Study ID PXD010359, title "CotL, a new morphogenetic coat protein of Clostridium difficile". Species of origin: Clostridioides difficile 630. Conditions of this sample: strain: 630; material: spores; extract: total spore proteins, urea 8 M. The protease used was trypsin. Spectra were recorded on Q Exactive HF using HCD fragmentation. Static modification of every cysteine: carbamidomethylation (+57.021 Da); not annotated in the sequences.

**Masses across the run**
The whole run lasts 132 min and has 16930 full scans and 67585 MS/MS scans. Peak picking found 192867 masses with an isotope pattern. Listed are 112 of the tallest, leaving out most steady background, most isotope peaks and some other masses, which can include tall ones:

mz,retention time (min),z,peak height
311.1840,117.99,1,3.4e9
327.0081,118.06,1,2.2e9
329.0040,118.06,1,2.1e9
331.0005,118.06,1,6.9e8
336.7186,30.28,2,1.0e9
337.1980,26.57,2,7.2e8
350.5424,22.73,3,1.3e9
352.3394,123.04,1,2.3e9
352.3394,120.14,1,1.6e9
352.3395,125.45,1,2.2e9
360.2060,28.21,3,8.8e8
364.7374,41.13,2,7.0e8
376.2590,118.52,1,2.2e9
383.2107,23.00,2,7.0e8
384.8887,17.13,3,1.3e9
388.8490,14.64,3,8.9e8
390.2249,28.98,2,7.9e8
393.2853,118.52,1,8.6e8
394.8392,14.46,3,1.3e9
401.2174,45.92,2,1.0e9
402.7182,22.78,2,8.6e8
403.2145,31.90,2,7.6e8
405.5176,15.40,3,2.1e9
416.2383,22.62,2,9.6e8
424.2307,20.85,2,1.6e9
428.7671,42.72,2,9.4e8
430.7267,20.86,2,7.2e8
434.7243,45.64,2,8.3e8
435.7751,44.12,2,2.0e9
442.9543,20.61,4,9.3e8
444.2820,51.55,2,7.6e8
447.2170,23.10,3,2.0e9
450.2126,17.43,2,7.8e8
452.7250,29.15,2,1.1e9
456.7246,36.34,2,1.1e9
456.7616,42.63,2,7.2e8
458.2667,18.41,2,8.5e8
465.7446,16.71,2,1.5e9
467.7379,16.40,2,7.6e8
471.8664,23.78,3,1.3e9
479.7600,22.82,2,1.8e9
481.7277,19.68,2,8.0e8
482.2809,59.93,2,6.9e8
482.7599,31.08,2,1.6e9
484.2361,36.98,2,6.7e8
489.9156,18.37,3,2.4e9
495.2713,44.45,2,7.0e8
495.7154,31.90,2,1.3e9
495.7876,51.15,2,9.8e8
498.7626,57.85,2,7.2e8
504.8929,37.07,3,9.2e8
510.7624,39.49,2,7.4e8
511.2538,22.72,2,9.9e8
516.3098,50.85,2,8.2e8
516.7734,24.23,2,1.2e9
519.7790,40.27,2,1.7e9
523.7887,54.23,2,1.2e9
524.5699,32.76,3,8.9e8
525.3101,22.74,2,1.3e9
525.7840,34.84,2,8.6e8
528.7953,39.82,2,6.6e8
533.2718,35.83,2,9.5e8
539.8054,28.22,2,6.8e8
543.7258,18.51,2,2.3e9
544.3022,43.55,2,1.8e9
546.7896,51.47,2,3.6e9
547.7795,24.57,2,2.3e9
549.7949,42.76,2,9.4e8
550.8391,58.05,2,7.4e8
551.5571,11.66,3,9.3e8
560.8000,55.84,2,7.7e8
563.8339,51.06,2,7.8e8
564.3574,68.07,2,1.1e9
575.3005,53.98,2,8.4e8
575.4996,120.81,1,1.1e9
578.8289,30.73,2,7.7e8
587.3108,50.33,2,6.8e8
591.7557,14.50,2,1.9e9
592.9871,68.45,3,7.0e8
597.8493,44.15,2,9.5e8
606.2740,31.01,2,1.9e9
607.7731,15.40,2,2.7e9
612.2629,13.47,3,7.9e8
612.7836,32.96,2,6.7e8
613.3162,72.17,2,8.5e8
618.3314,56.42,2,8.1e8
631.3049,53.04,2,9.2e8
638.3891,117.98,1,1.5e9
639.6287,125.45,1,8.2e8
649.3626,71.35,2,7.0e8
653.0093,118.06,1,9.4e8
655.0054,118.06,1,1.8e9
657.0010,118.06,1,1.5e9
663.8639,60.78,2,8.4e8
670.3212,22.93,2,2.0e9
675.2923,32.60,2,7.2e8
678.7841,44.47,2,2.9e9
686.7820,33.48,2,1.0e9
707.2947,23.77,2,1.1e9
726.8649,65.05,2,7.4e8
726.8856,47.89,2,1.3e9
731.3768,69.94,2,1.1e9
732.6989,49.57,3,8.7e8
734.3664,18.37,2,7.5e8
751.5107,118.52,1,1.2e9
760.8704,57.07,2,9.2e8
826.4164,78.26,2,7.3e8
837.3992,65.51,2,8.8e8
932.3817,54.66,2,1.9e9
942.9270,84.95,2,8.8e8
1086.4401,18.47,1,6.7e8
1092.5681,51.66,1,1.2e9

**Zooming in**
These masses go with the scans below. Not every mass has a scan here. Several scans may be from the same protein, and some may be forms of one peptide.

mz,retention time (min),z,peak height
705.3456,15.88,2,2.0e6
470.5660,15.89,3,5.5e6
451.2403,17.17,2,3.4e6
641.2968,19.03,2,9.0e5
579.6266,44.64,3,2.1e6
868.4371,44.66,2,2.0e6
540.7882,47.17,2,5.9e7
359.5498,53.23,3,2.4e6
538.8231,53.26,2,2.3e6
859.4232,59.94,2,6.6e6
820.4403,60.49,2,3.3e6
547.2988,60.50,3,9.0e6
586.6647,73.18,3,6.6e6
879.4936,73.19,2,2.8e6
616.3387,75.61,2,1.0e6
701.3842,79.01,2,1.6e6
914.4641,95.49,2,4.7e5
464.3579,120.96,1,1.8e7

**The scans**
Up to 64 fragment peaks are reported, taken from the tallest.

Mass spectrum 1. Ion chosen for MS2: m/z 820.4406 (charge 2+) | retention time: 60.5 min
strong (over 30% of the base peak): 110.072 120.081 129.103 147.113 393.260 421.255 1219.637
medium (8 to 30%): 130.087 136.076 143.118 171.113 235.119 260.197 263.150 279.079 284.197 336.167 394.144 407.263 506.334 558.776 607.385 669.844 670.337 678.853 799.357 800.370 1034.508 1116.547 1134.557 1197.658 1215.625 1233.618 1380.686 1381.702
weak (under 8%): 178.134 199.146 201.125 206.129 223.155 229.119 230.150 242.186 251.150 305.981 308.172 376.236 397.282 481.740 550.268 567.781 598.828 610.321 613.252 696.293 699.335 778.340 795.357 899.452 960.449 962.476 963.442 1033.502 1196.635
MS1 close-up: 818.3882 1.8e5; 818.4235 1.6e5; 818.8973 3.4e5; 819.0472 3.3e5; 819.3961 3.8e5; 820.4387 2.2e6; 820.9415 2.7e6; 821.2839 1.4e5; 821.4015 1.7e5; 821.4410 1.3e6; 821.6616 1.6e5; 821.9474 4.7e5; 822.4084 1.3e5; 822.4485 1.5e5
Assignments:
- 147.11: y1 +K
- 260.20: y2 +L
- 407.26: y3 +F
- 506.33: y4 +V
- 607.39: y5 +T
- 1219.64: y11
- 610.32: y11^2
- 678.85: y12^2 +H
- 171.11: b2 +IG
- 284.20: b3 +I
- 421.26: b4 +H
- 962.48: b9
- 481.74: b9^2
- 1033.50: b10 +A
- 1134.56: b11 +T
- 567.78: b11^2
- 1233.62: b12 +V
- 1380.69: b13 +F
- 129.10: y1-H2O
- 130.09: y1-NH3
- 242.19: y2-H2O
- 669.84: y12-H2O^2
- 670.34: y12-NH3^2
- 1116.55: b11-H2O
- 558.78: b11-H2O^2
- 1215.63: b12-H2O
- 143.12: a2
- 393.26: a4
- 201.13: int(TV)
- 223.16: int(IH-CO)
- 235.12: int(HP)
- 251.15: int(IH)
- 308.17: int(GIH)
- 110.07: imm(H)
- 120.08: imm(F)
Putative peptide: IGIHPNDNTATVFLK (0.99)

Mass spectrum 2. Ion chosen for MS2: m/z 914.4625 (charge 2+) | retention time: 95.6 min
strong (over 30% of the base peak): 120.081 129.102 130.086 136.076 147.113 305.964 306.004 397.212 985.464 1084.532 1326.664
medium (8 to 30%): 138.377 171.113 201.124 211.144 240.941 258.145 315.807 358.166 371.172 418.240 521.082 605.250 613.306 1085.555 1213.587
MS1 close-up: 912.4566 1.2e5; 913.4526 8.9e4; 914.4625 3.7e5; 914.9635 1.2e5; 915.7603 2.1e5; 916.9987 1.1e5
Assignments:
- 147.11: y1 +K
- 397.21: y3 +YS
- 985.46: y8
- 1084.53: y9 +V
- 1213.59: y10 +E
- 1326.66: y11 +L
- 171.11: b2 +LG
- 129.10: y1-H2O
- 130.09: y1-NH3
- 201.12: int(IS)
- 258.15: int(GIS)
- 136.08: imm(Y)
Putative peptide: LGISMLEVTQDMIYSK (0.90)

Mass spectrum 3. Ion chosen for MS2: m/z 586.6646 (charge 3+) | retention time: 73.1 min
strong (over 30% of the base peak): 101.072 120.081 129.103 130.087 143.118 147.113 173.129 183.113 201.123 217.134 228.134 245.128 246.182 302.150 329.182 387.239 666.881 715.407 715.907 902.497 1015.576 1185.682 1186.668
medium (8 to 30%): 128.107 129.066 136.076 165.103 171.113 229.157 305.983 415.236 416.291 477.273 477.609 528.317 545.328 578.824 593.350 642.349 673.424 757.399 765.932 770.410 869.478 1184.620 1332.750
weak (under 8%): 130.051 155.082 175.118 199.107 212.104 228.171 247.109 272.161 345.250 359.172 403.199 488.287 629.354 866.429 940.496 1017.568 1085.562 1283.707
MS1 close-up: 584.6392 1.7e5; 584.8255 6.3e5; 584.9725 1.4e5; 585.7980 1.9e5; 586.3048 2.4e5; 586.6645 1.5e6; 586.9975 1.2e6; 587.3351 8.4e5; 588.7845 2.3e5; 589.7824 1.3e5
Assignments:
- 147.11: y1 +K
- 246.18: y2 +V
- 345.25: y3 +V
- 173.13: y3^2
- 416.29: y4 +A
- 545.33: y5 +E
- 673.42: y6 +K
- 902.50: y8 +ND
- 1015.58: y9 +L
- 1185.68: y11 +GI
- 593.35: y11^2
- 1332.75: y12 +F
- 666.88: y12^2
- 715.41: y13^2 +P
- 765.93: y14^2 +T
- 129.07: b2 +GA
- 228.13: b3 +V
- 329.18: b4 +T
- 1085.56: b11
- 129.10: y1-H2O
- 130.09: y1-NH3
- 228.17: y2-H2O
- 229.16: y2-NH3
- 101.07: a2
- 143.12: int(AV-CO)
- 171.11: int(AV)
- 183.11: int(VT-H2O)
- 199.11: int(TP)
- 201.12: int(VT)
- 217.13: int(PF-CO)
- 245.13: int(PF)
- 272.16: int(AVT)
- 302.15: int(PFG)
- 403.20: int(TPFG)
- 415.24: int(PFGI)
- 528.32: int(PFGIL)
- 120.08: imm(F)
- 715.91: y13^2 13C
Putative peptide: GAVTPFGILNDKEAVVK (0.99)

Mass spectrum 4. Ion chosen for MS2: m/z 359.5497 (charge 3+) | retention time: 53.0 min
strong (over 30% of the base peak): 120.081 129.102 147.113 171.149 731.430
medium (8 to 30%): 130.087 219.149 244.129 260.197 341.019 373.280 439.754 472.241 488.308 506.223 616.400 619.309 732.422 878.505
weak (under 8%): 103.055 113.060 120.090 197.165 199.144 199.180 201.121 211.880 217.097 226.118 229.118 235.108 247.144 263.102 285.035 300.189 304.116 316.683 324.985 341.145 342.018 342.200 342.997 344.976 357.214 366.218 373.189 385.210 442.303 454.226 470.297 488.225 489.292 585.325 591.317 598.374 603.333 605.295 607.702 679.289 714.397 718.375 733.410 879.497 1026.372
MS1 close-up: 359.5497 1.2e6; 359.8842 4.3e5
Assignments:
- 147.11: y1 +K
- 260.20: y2 +L
- 373.28: y3 +L
- 488.31: y4 +D
- 616.40: y5 +K
- 731.43: y6 +D
- 366.22: y6^2
- 878.51: y7 +F
- 439.75: y7^2
- 489.29: y8^2 +V
- 199.14: b2 +VV
- 129.10: y1-H2O
- 130.09: y1-NH3
- 470.30: y4-H2O
- 300.19: y5-NH3^2
- 714.40: y6-NH3
- 357.21: y6-H2O^2
- 171.15: a2
- 201.12: int(DL-CO)
- 219.15: int(VF-CO)
- 229.12: int(DL)
- 235.11: int(FD-CO)
- 244.13: int(DK)
- 247.14: int(VF)
- 263.10: int(FD)
- 342.20: int(DLL)
- 472.24: int(DKDL)
- 506.22: int(FDKD)
- 120.08: imm(F)
Putative peptide: VVFDKDLLK (0.99)

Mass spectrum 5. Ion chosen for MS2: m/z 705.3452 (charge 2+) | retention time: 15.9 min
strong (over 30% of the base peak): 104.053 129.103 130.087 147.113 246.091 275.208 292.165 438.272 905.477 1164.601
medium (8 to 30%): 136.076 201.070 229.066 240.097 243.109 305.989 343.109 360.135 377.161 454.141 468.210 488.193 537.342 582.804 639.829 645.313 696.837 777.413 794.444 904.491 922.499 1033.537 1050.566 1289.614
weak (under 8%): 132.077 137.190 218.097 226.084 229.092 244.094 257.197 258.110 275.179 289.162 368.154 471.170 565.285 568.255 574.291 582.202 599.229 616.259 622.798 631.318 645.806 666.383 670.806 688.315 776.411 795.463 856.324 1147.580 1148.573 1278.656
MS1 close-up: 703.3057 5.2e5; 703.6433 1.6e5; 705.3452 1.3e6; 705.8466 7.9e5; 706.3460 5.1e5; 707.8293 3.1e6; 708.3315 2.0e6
Assignments:
- 147.11: y1 +K
- 275.21: y2 +K
- 438.27: y3 +Y
- 537.34: y4 +V
- 666.38: y5 +E
- 794.44: y6 +Q
- 922.50: y7 +Q
- 1050.57: y8 +Q
- 1164.60: y9 +N
- 582.80: y9^2
- 1278.66: y10 +N
- 639.83: y10^2
- 246.09: b2 +MN
- 360.14: b3 +N
- 488.19: b4 +Q
- 616.26: b5 +Q
- 129.10: y1-H2O
- 130.09: y1-NH3
- 257.20: y2-H2O
- 777.41: y6-NH3
- 904.49: y7-H2O
- 905.48: y7-NH3
- 1033.54: y8-NH3
- 1147.58: y9-NH3
- 574.29: y9-NH3^2
- 631.32: y10-NH3^2
- 229.07: b2-NH3
- 343.11: b3-NH3
- 471.17: b4-NH3
- 599.23: b5-NH3
- 856.32: b7-NH3
- 218.10: a2
- 696.84: parent-NH3^2
- 229.09: int(NN)
- 240.10: int(QE-H2O)
- 243.11: int(NQ)
- 258.11: int(QE)
- 292.17: int(YK)
- 104.05: imm(M)
- 136.08: imm(Y)
Putative peptide: MNNQQQEVYKK (0.99)

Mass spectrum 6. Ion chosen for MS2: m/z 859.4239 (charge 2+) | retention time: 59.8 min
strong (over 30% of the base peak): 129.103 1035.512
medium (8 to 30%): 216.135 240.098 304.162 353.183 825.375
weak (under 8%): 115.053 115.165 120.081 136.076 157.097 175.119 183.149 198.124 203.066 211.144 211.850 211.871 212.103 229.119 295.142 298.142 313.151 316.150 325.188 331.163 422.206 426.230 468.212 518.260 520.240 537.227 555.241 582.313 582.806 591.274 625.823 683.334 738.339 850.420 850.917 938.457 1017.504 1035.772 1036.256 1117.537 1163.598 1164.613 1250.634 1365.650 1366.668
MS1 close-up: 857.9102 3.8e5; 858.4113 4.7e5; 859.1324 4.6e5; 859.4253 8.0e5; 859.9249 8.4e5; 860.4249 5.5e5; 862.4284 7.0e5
Assignments:
- 175.12: y1 +R
- 304.16: y2 +E
- 520.24: y4 +SE
- 591.27: y5 +A
- 738.34: y6 +F
- 825.38: y7 +S
- 938.46: y8 +L
- 1035.51: y9 +P
- 518.26: y9^2
- 1163.60: y10 +K
- 582.31: y10^2
- 1250.63: y11 +S
- 625.82: y11^2
- 240.10: b2 +(pyro)-QQ
- 353.18: b3 +I
- 468.21: b4 +D
- 555.24: b5 +S
- 683.33: b6 +K
- 1017.50: y9-H2O
- 537.23: b5-H2O
- 212.10: a2
- 325.19: a3
- 850.42: parent-H2O^2
- 850.92: parent-NH3^2
- 183.15: int(PL-CO)
- 198.12: int(SK-H2O)
- 203.07: int(DS)
- 211.14: int(PL)
- 216.14: int(SK)
- 229.12: int(ID)
- 298.14: int(IDS-H2O)
- 313.15: int(DSK-H2O)
- 316.15: int(IDS)
- 331.16: int(DSK)
- 120.08: imm(F)
Putative peptide: (pyro)-QQIDSKPLSFASEER (0.99)

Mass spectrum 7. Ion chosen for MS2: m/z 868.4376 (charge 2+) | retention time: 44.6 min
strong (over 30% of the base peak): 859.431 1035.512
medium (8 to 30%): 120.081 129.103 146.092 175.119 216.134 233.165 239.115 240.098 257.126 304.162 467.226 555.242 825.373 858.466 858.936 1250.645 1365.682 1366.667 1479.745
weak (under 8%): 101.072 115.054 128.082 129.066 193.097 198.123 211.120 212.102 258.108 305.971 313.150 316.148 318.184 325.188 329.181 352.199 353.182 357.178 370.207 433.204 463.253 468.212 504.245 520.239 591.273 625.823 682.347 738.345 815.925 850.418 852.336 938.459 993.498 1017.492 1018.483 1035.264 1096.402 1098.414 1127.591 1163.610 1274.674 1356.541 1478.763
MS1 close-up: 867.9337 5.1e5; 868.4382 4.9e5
Assignments:
- 175.12: y1 +R
- 304.16: y2 +E
- 433.20: y3 +E
- 520.24: y4 +S
- 591.27: y5 +A
- 738.35: y6 +F
- 825.37: y7 +S
- 938.46: y8 +L
- 1035.51: y9 +P
- 1163.61: y10 +K
- 1250.65: y11 +S
- 625.82: y11^2
- 1365.68: y12 +D
- 1478.76: y13 +I
- 257.13: b2 +QQ
- 370.21: b3 +I
- 1017.49: y9-H2O
- 1018.48: y9-NH3
- 239.12: b2-H2O
- 240.10: b2-NH3
- 352.20: b3-H2O
- 353.18: b3-NH3
- 467.23: b4-H2O
- 468.21: b4-NH3
- 555.24: b5-NH3
- 682.35: b6-H2O
- 1127.59: b10-NH3
- 101.07: a1
- 858.94: parent-H2O^2
- 859.43: parent-NH3^2
- 198.12: int(SK-H2O)
- 216.13: int(SK)
- 316.15: int(IDS)
- 357.18: int(QID)
- 120.08: imm(F)
Putative peptide: QQIDSKPLSFASEER isolated at M+1 (0.99)

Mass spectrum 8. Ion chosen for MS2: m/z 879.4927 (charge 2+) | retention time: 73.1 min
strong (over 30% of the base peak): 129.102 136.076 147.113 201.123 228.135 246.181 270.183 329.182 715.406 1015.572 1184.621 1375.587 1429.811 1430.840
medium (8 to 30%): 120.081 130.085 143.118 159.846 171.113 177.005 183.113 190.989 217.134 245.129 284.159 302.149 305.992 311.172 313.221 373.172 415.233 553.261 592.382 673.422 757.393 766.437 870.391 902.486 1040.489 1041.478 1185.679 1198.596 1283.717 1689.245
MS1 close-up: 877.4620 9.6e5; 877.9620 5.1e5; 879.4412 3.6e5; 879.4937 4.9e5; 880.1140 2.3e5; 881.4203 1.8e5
Same neutral mass as scan 3, in a different charge state and at about the same time. Shared peaks include scan 3's b4, y1, y2, y6, y8, y9, y11 and y13^2.
Assignments:
- 147.11: y1 +K
- 246.18: y2 +V
- 673.42: y6
- 902.49: y8 +ND
- 1015.57: y9 +L
- 1185.68: y11 +GI
- 1429.81: y13 +PF
- 715.41: y13^2
- 228.14: b3 +GAV
- 329.18: b4 +T
- 129.10: y1-H2O
- 130.09: y1-NH3
- 311.17: b4-H2O
- 143.12: int(AV-CO)
- 171.11: int(AV)
- 183.11: int(VT-H2O)
- 201.12: int(VT)
- 217.13: int(PF-CO)
- 245.13: int(PF)
- 270.18: int(AVV)
- 302.15: int(PFG)
- 373.17: int(DKE)
- 415.23: int(PFGI)
- 120.08: imm(F)
Putative peptide: GAVTPFGILNDKEAVVK (0.99)

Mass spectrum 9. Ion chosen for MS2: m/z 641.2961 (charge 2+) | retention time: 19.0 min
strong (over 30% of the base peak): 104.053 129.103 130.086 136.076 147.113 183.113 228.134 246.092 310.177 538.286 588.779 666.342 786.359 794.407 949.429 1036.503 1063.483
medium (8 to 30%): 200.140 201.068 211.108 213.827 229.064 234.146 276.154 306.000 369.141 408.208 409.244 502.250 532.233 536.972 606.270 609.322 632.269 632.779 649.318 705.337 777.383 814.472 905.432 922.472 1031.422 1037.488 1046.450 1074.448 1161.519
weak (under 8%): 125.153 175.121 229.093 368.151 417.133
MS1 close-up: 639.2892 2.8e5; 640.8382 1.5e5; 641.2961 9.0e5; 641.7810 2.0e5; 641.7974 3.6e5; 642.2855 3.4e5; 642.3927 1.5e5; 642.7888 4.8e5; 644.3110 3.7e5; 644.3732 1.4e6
Compared with scan 5, the neutral mass is about 128.10 Da lighter. Shared peaks include that scan's b2 and y1. Shifted by that mass: that scan's y3 to 310.18 (y2 here), y4 to 409.24 (y3 here), y5 to 538.29 (y4 here), y6 to 666.34 (y5 here), y7 to 794.41 (y6 here).
Assignments:
- 147.11: y1 +K
- 310.18: y2 +Y
- 409.24: y3 +V
- 538.29: y4 +E
- 666.34: y5 +Q
- 794.41: y6 +Q
- 922.47: y7 +Q
- 1036.50: y8 +N
- 246.09: b2 +MN
- 129.10: y1-H2O
- 130.09: y1-NH3
- 649.32: y5-NH3
- 777.38: y6-NH3
- 905.43: y7-NH3
- 229.06: b2-NH3
- 632.78: parent-NH3^2
- 229.09: int(NN)
- 104.05: imm(M)
- 136.08: imm(Y)
Putative peptide: MNNQQQEVYK (0.99)

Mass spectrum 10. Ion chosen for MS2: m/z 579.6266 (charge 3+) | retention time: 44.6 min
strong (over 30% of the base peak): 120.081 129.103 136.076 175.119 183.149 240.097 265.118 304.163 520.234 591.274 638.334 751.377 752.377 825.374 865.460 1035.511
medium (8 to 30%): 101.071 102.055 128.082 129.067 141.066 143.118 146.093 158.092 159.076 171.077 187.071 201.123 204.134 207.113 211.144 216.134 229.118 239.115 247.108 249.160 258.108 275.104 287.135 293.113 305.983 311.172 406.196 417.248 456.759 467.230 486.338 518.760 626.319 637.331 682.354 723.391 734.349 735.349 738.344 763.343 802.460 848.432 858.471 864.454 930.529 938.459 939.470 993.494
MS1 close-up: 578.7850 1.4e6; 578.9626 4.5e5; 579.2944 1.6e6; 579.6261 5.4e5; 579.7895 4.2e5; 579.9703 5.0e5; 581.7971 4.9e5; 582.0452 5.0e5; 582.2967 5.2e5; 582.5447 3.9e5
Assignments:
- 175.12: y1 +R
- 304.16: y2 +E
- 520.23: y4 +SE
- 591.27: y5 +A
- 738.34: y6 +F
- 825.37: y7 +S
- 938.46: y8 +L
- 1035.51: y9 +P
- 158.09: y1-NH3
- 287.14: y2-NH3
- 239.12: b2-H2O
- 240.10: b2-NH3
- 467.23: b4-H2O
- 682.35: b6-H2O
- 101.07: a1
- 102.06: imm(E)
- 120.08: imm(F)
- 939.47: y8 13C
Putative peptide: QQIDSKPLSFASEER isolated at M+2 (0.99)

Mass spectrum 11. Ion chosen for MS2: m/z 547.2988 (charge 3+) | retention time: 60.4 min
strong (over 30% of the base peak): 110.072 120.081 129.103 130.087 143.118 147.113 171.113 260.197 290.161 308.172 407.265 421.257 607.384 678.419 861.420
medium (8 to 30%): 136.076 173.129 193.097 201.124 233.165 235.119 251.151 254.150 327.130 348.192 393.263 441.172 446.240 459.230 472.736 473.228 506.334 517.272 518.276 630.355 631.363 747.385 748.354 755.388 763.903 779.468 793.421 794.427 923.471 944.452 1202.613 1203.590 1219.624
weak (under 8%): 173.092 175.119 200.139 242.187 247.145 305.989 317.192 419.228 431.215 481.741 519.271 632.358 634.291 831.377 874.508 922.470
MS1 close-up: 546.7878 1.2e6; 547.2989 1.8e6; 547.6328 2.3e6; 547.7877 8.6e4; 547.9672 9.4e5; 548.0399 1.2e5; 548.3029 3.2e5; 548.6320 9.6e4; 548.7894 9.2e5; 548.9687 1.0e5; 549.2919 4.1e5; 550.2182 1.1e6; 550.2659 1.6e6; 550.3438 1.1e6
The same neutral mass as scan 1, at another charge and at about the same time. Shared peaks include scan 1's b4, b9^2, y1, y2, y3, y4, y5 and y11.
Assignments:
- 147.11: y1 +K
- 260.20: y2 +L
- 407.27: y3 +F
- 506.33: y4 +V
- 607.38: y5 +T
- 678.42: y6 +A
- 779.47: y7 +T
- 1219.62: y11
- 763.90: y14^2 +GIH
- 171.11: b2 +IG
- 421.26: b4 +IH
- 632.36: b6 +PN
- 747.39: b7 +D
- 861.42: b8 +N
- 431.22: b8^2
- 481.74: b9^2 +T
- 129.10: y1-H2O
- 130.09: y1-NH3
- 242.19: y2-H2O
- 1202.61: y11-NH3
- 755.39: y14-NH3^2
- 308.17: b6-NH3^2
- 944.45: b9-H2O
- 472.74: b9-H2O^2
- 473.23: b9-NH3^2
- 143.12: a2
- 393.26: a4
- 173.09: int(TA)
- 173.13: int(TV-CO)
- 201.12: int(TV)
- 235.12: int(HP)
- 247.15: int(VF)
- 251.15: int(IH)
- 327.13: int(PND)
- 348.19: int(TVF)
- 419.23: int(ATVF)
- 441.17: int(PNDN)
- 110.07: imm(H)
- 120.08: imm(F)
Putative peptide: IGIHPNDNTATVFLK (0.98)
Likely interfering peptide: GIEYLAEAAR/2 at m/z 546.79, with y1 175.12, y3 317.19, y4 446.24, y5 517.27, y6 630.36, y7 793.42, y8 922.47

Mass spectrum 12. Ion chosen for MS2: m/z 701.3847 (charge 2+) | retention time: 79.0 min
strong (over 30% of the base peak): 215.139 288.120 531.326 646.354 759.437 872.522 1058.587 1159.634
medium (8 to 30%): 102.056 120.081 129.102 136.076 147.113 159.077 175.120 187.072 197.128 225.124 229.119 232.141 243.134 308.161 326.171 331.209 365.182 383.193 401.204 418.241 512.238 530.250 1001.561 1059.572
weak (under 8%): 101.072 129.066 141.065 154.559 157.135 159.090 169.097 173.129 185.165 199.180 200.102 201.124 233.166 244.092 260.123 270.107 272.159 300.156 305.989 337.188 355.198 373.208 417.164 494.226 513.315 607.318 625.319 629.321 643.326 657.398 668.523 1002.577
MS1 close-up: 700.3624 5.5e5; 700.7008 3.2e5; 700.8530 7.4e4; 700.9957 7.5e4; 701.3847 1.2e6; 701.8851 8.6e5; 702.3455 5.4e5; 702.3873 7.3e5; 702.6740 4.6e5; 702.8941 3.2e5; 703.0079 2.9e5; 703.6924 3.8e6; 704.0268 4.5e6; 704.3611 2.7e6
Assignments:
- 175.12: y1 +R
- 232.14: y2 +G
- 331.21: y3 +V
- 418.24: y4 +S
- 531.33: y5 +L
- 646.35: y6 +D
- 759.44: y7 +I
- 872.52: y8 +I
- 1001.56: y9 +E
- 1058.59: y10 +G
- 1159.63: y11 +T
- 243.13: b2 +EI
- 401.20: b4 +TG
- 530.25: b5 +E
- 643.33: b6 +I
- 513.32: y5-H2O
- 629.32: y6-NH3
- 225.12: b2-H2O
- 326.17: b3-H2O
- 383.19: b4-H2O
- 512.24: b5-H2O
- 625.32: b6-H2O
- 102.06: a1
- 215.14: a2
- 373.21: a4
- 141.07: int(TG-H2O)
- 159.08: int(TG)
- 173.13: int(LS-CO)
- 187.07: int(GE)
- 201.12: int(LS)
- 229.12: int(ID)
- 270.11: int(TGE-H2O)
- 272.16: int(ITG)
- 288.12: int(TGE)
- 300.16: int(GEI)
Putative peptide: EITGEIIDLSVGR (0.99)

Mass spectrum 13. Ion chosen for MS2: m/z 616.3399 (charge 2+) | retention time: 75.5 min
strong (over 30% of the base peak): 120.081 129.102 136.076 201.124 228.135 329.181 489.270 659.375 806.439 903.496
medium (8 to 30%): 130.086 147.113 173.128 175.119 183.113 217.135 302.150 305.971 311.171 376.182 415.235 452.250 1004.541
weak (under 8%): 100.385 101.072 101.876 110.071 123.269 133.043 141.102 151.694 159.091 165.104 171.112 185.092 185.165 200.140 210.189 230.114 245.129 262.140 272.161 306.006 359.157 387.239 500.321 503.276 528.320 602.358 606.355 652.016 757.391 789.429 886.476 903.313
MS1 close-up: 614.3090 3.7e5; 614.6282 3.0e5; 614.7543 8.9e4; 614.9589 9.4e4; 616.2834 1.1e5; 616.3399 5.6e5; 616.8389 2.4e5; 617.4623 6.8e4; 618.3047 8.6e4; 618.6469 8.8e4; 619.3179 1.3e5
Relative to scan 8, the neutral mass is about 526.31 Da lighter. Shared peaks include that scan's b3, b4 and y1. Moved by the same mass, divided by the ion's charge: that scan's y8 to 376.18 (y3 here), y9 to 489.27 (y4 here), y11 to 659.38 (y6 here), y13 to 903.50 (y8 here), y13^2 to 452.25 (y8^2 here).
Assignments:
- 147.11: y1 +K
- 262.14: y2 +D
- 376.18: y3 +N
- 489.27: y4 +L
- 602.36: y5 +I
- 659.38: y6 +G
- 806.44: y7 +F
- 903.50: y8 +P
- 452.25: y8^2
- 1004.54: y9 +T
- 228.14: b3 +GAV
- 329.18: b4 +T
- 129.10: y1-H2O
- 130.09: y1-NH3
- 359.16: y3-NH3
- 886.48: y8-NH3
- 311.17: b4-H2O
- 101.07: a2
- 200.14: a3
- 171.11: int(AV)
- 173.13: int(VT-CO)
- 183.11: int(VT-H2O)
- 201.12: int(VT)
- 217.14: int(PF-CO)
- 245.13: int(PF)
- 272.16: int(AVT)
- 302.15: int(PFG)
- 415.24: int(PFGI)
- 528.32: int(PFGIL)
- 120.08: imm(F)
Putative peptide: GAVTPFGILNDK (0.99)

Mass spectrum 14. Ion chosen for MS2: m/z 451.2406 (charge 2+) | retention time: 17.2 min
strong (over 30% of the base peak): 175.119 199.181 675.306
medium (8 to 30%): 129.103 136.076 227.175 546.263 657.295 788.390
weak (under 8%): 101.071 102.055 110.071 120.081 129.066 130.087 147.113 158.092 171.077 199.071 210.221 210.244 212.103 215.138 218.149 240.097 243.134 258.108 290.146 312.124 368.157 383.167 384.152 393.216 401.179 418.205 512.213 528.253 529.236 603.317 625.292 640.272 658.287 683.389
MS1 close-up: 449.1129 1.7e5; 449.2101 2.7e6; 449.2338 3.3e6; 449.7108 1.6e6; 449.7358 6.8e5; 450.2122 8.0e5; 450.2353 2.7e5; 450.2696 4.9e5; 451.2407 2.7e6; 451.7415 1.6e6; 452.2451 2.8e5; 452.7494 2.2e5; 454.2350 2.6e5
Assignments:
- 175.12: y1 +R
- 290.15: y2 +D
- 418.21: y3 +Q
- 546.26: y4 +Q
- 675.31: y5 +E
- 788.39: y6 +I
- 227.18: b2 +LI
- 158.09: y1-NH3
- 401.18: y3-NH3
- 528.25: y4-H2O
- 529.24: y4-NH3
- 657.30: y5-H2O
- 199.18: a2
- 215.14: int(IE-CO)
- 240.10: int(EQ-H2O)
- 243.13: int(IE)
- 258.11: int(EQ)
- 101.07: imm(Q)
- 102.06: imm(E)
Putative peptide: LIEQQDR (0.99)

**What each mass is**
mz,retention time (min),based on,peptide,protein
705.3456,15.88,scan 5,MNNQQQEVYKK,Oligonucleotide binding regulator (Q187K6)
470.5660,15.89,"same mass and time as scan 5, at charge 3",MNNQQQEVYKK,Oligonucleotide binding regulator (Q187K6)
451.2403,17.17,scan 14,LIEQQDR,fapR
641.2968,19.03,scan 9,MNNQQQEVYK,Oligonucleotide binding regulator (Q187K6)
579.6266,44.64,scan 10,QQIDSKPLSFASEER isolated at M+2,Oligonucleotide binding regulator (Q187K6)
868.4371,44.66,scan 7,QQIDSKPLSFASEER isolated at M+1,Oligonucleotide binding regulator (Q187K6)
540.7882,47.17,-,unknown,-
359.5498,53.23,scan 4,VVFDKDLLK,Oligonucleotide binding regulator (Q187K6)
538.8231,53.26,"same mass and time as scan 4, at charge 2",VVFDKDLLK,Oligonucleotide binding regulator (Q187K6)
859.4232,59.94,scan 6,(pyro)-QQIDSKPLSFASEER,Oligonucleotide binding regulator (Q187K6)
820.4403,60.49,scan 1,IGIHPNDNTATVFLK,Oligonucleotide binding regulator (Q187K6)
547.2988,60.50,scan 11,IGIHPNDNTATVFLK,Oligonucleotide binding regulator (Q187K6)
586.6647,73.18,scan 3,GAVTPFGILNDKEAVVK,Oligonucleotide binding regulator (Q187K6)
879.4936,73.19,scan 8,GAVTPFGILNDKEAVVK,Oligonucleotide binding regulator (Q187K6)
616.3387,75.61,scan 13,GAVTPFGILNDK,Oligonucleotide binding regulator (Q187K6)
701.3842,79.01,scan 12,EITGEIIDLSVGR,fapR
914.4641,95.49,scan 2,LGISMLEVTQDMIYSK,fapR
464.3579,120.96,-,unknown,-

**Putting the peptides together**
- Scans 1, 3, 4, 5, 6, 7, 8, 9, 10, 11 and 13: 7 peptides of Oligonucleotide binding regulator (CD630_18930, Q187K6). These scans cover residues 1-11, 76-90, 100-125 and 129-143 of its 163 residues.
- Scans 2, 12 and 14: 3 peptides of Transcriptional regulator, DeoR family (Fatty acid and phospholipid biosynthesis regulator) (fapR, Q18B42). These scans cover residues 73-101 and 139-145 of its 185 residues.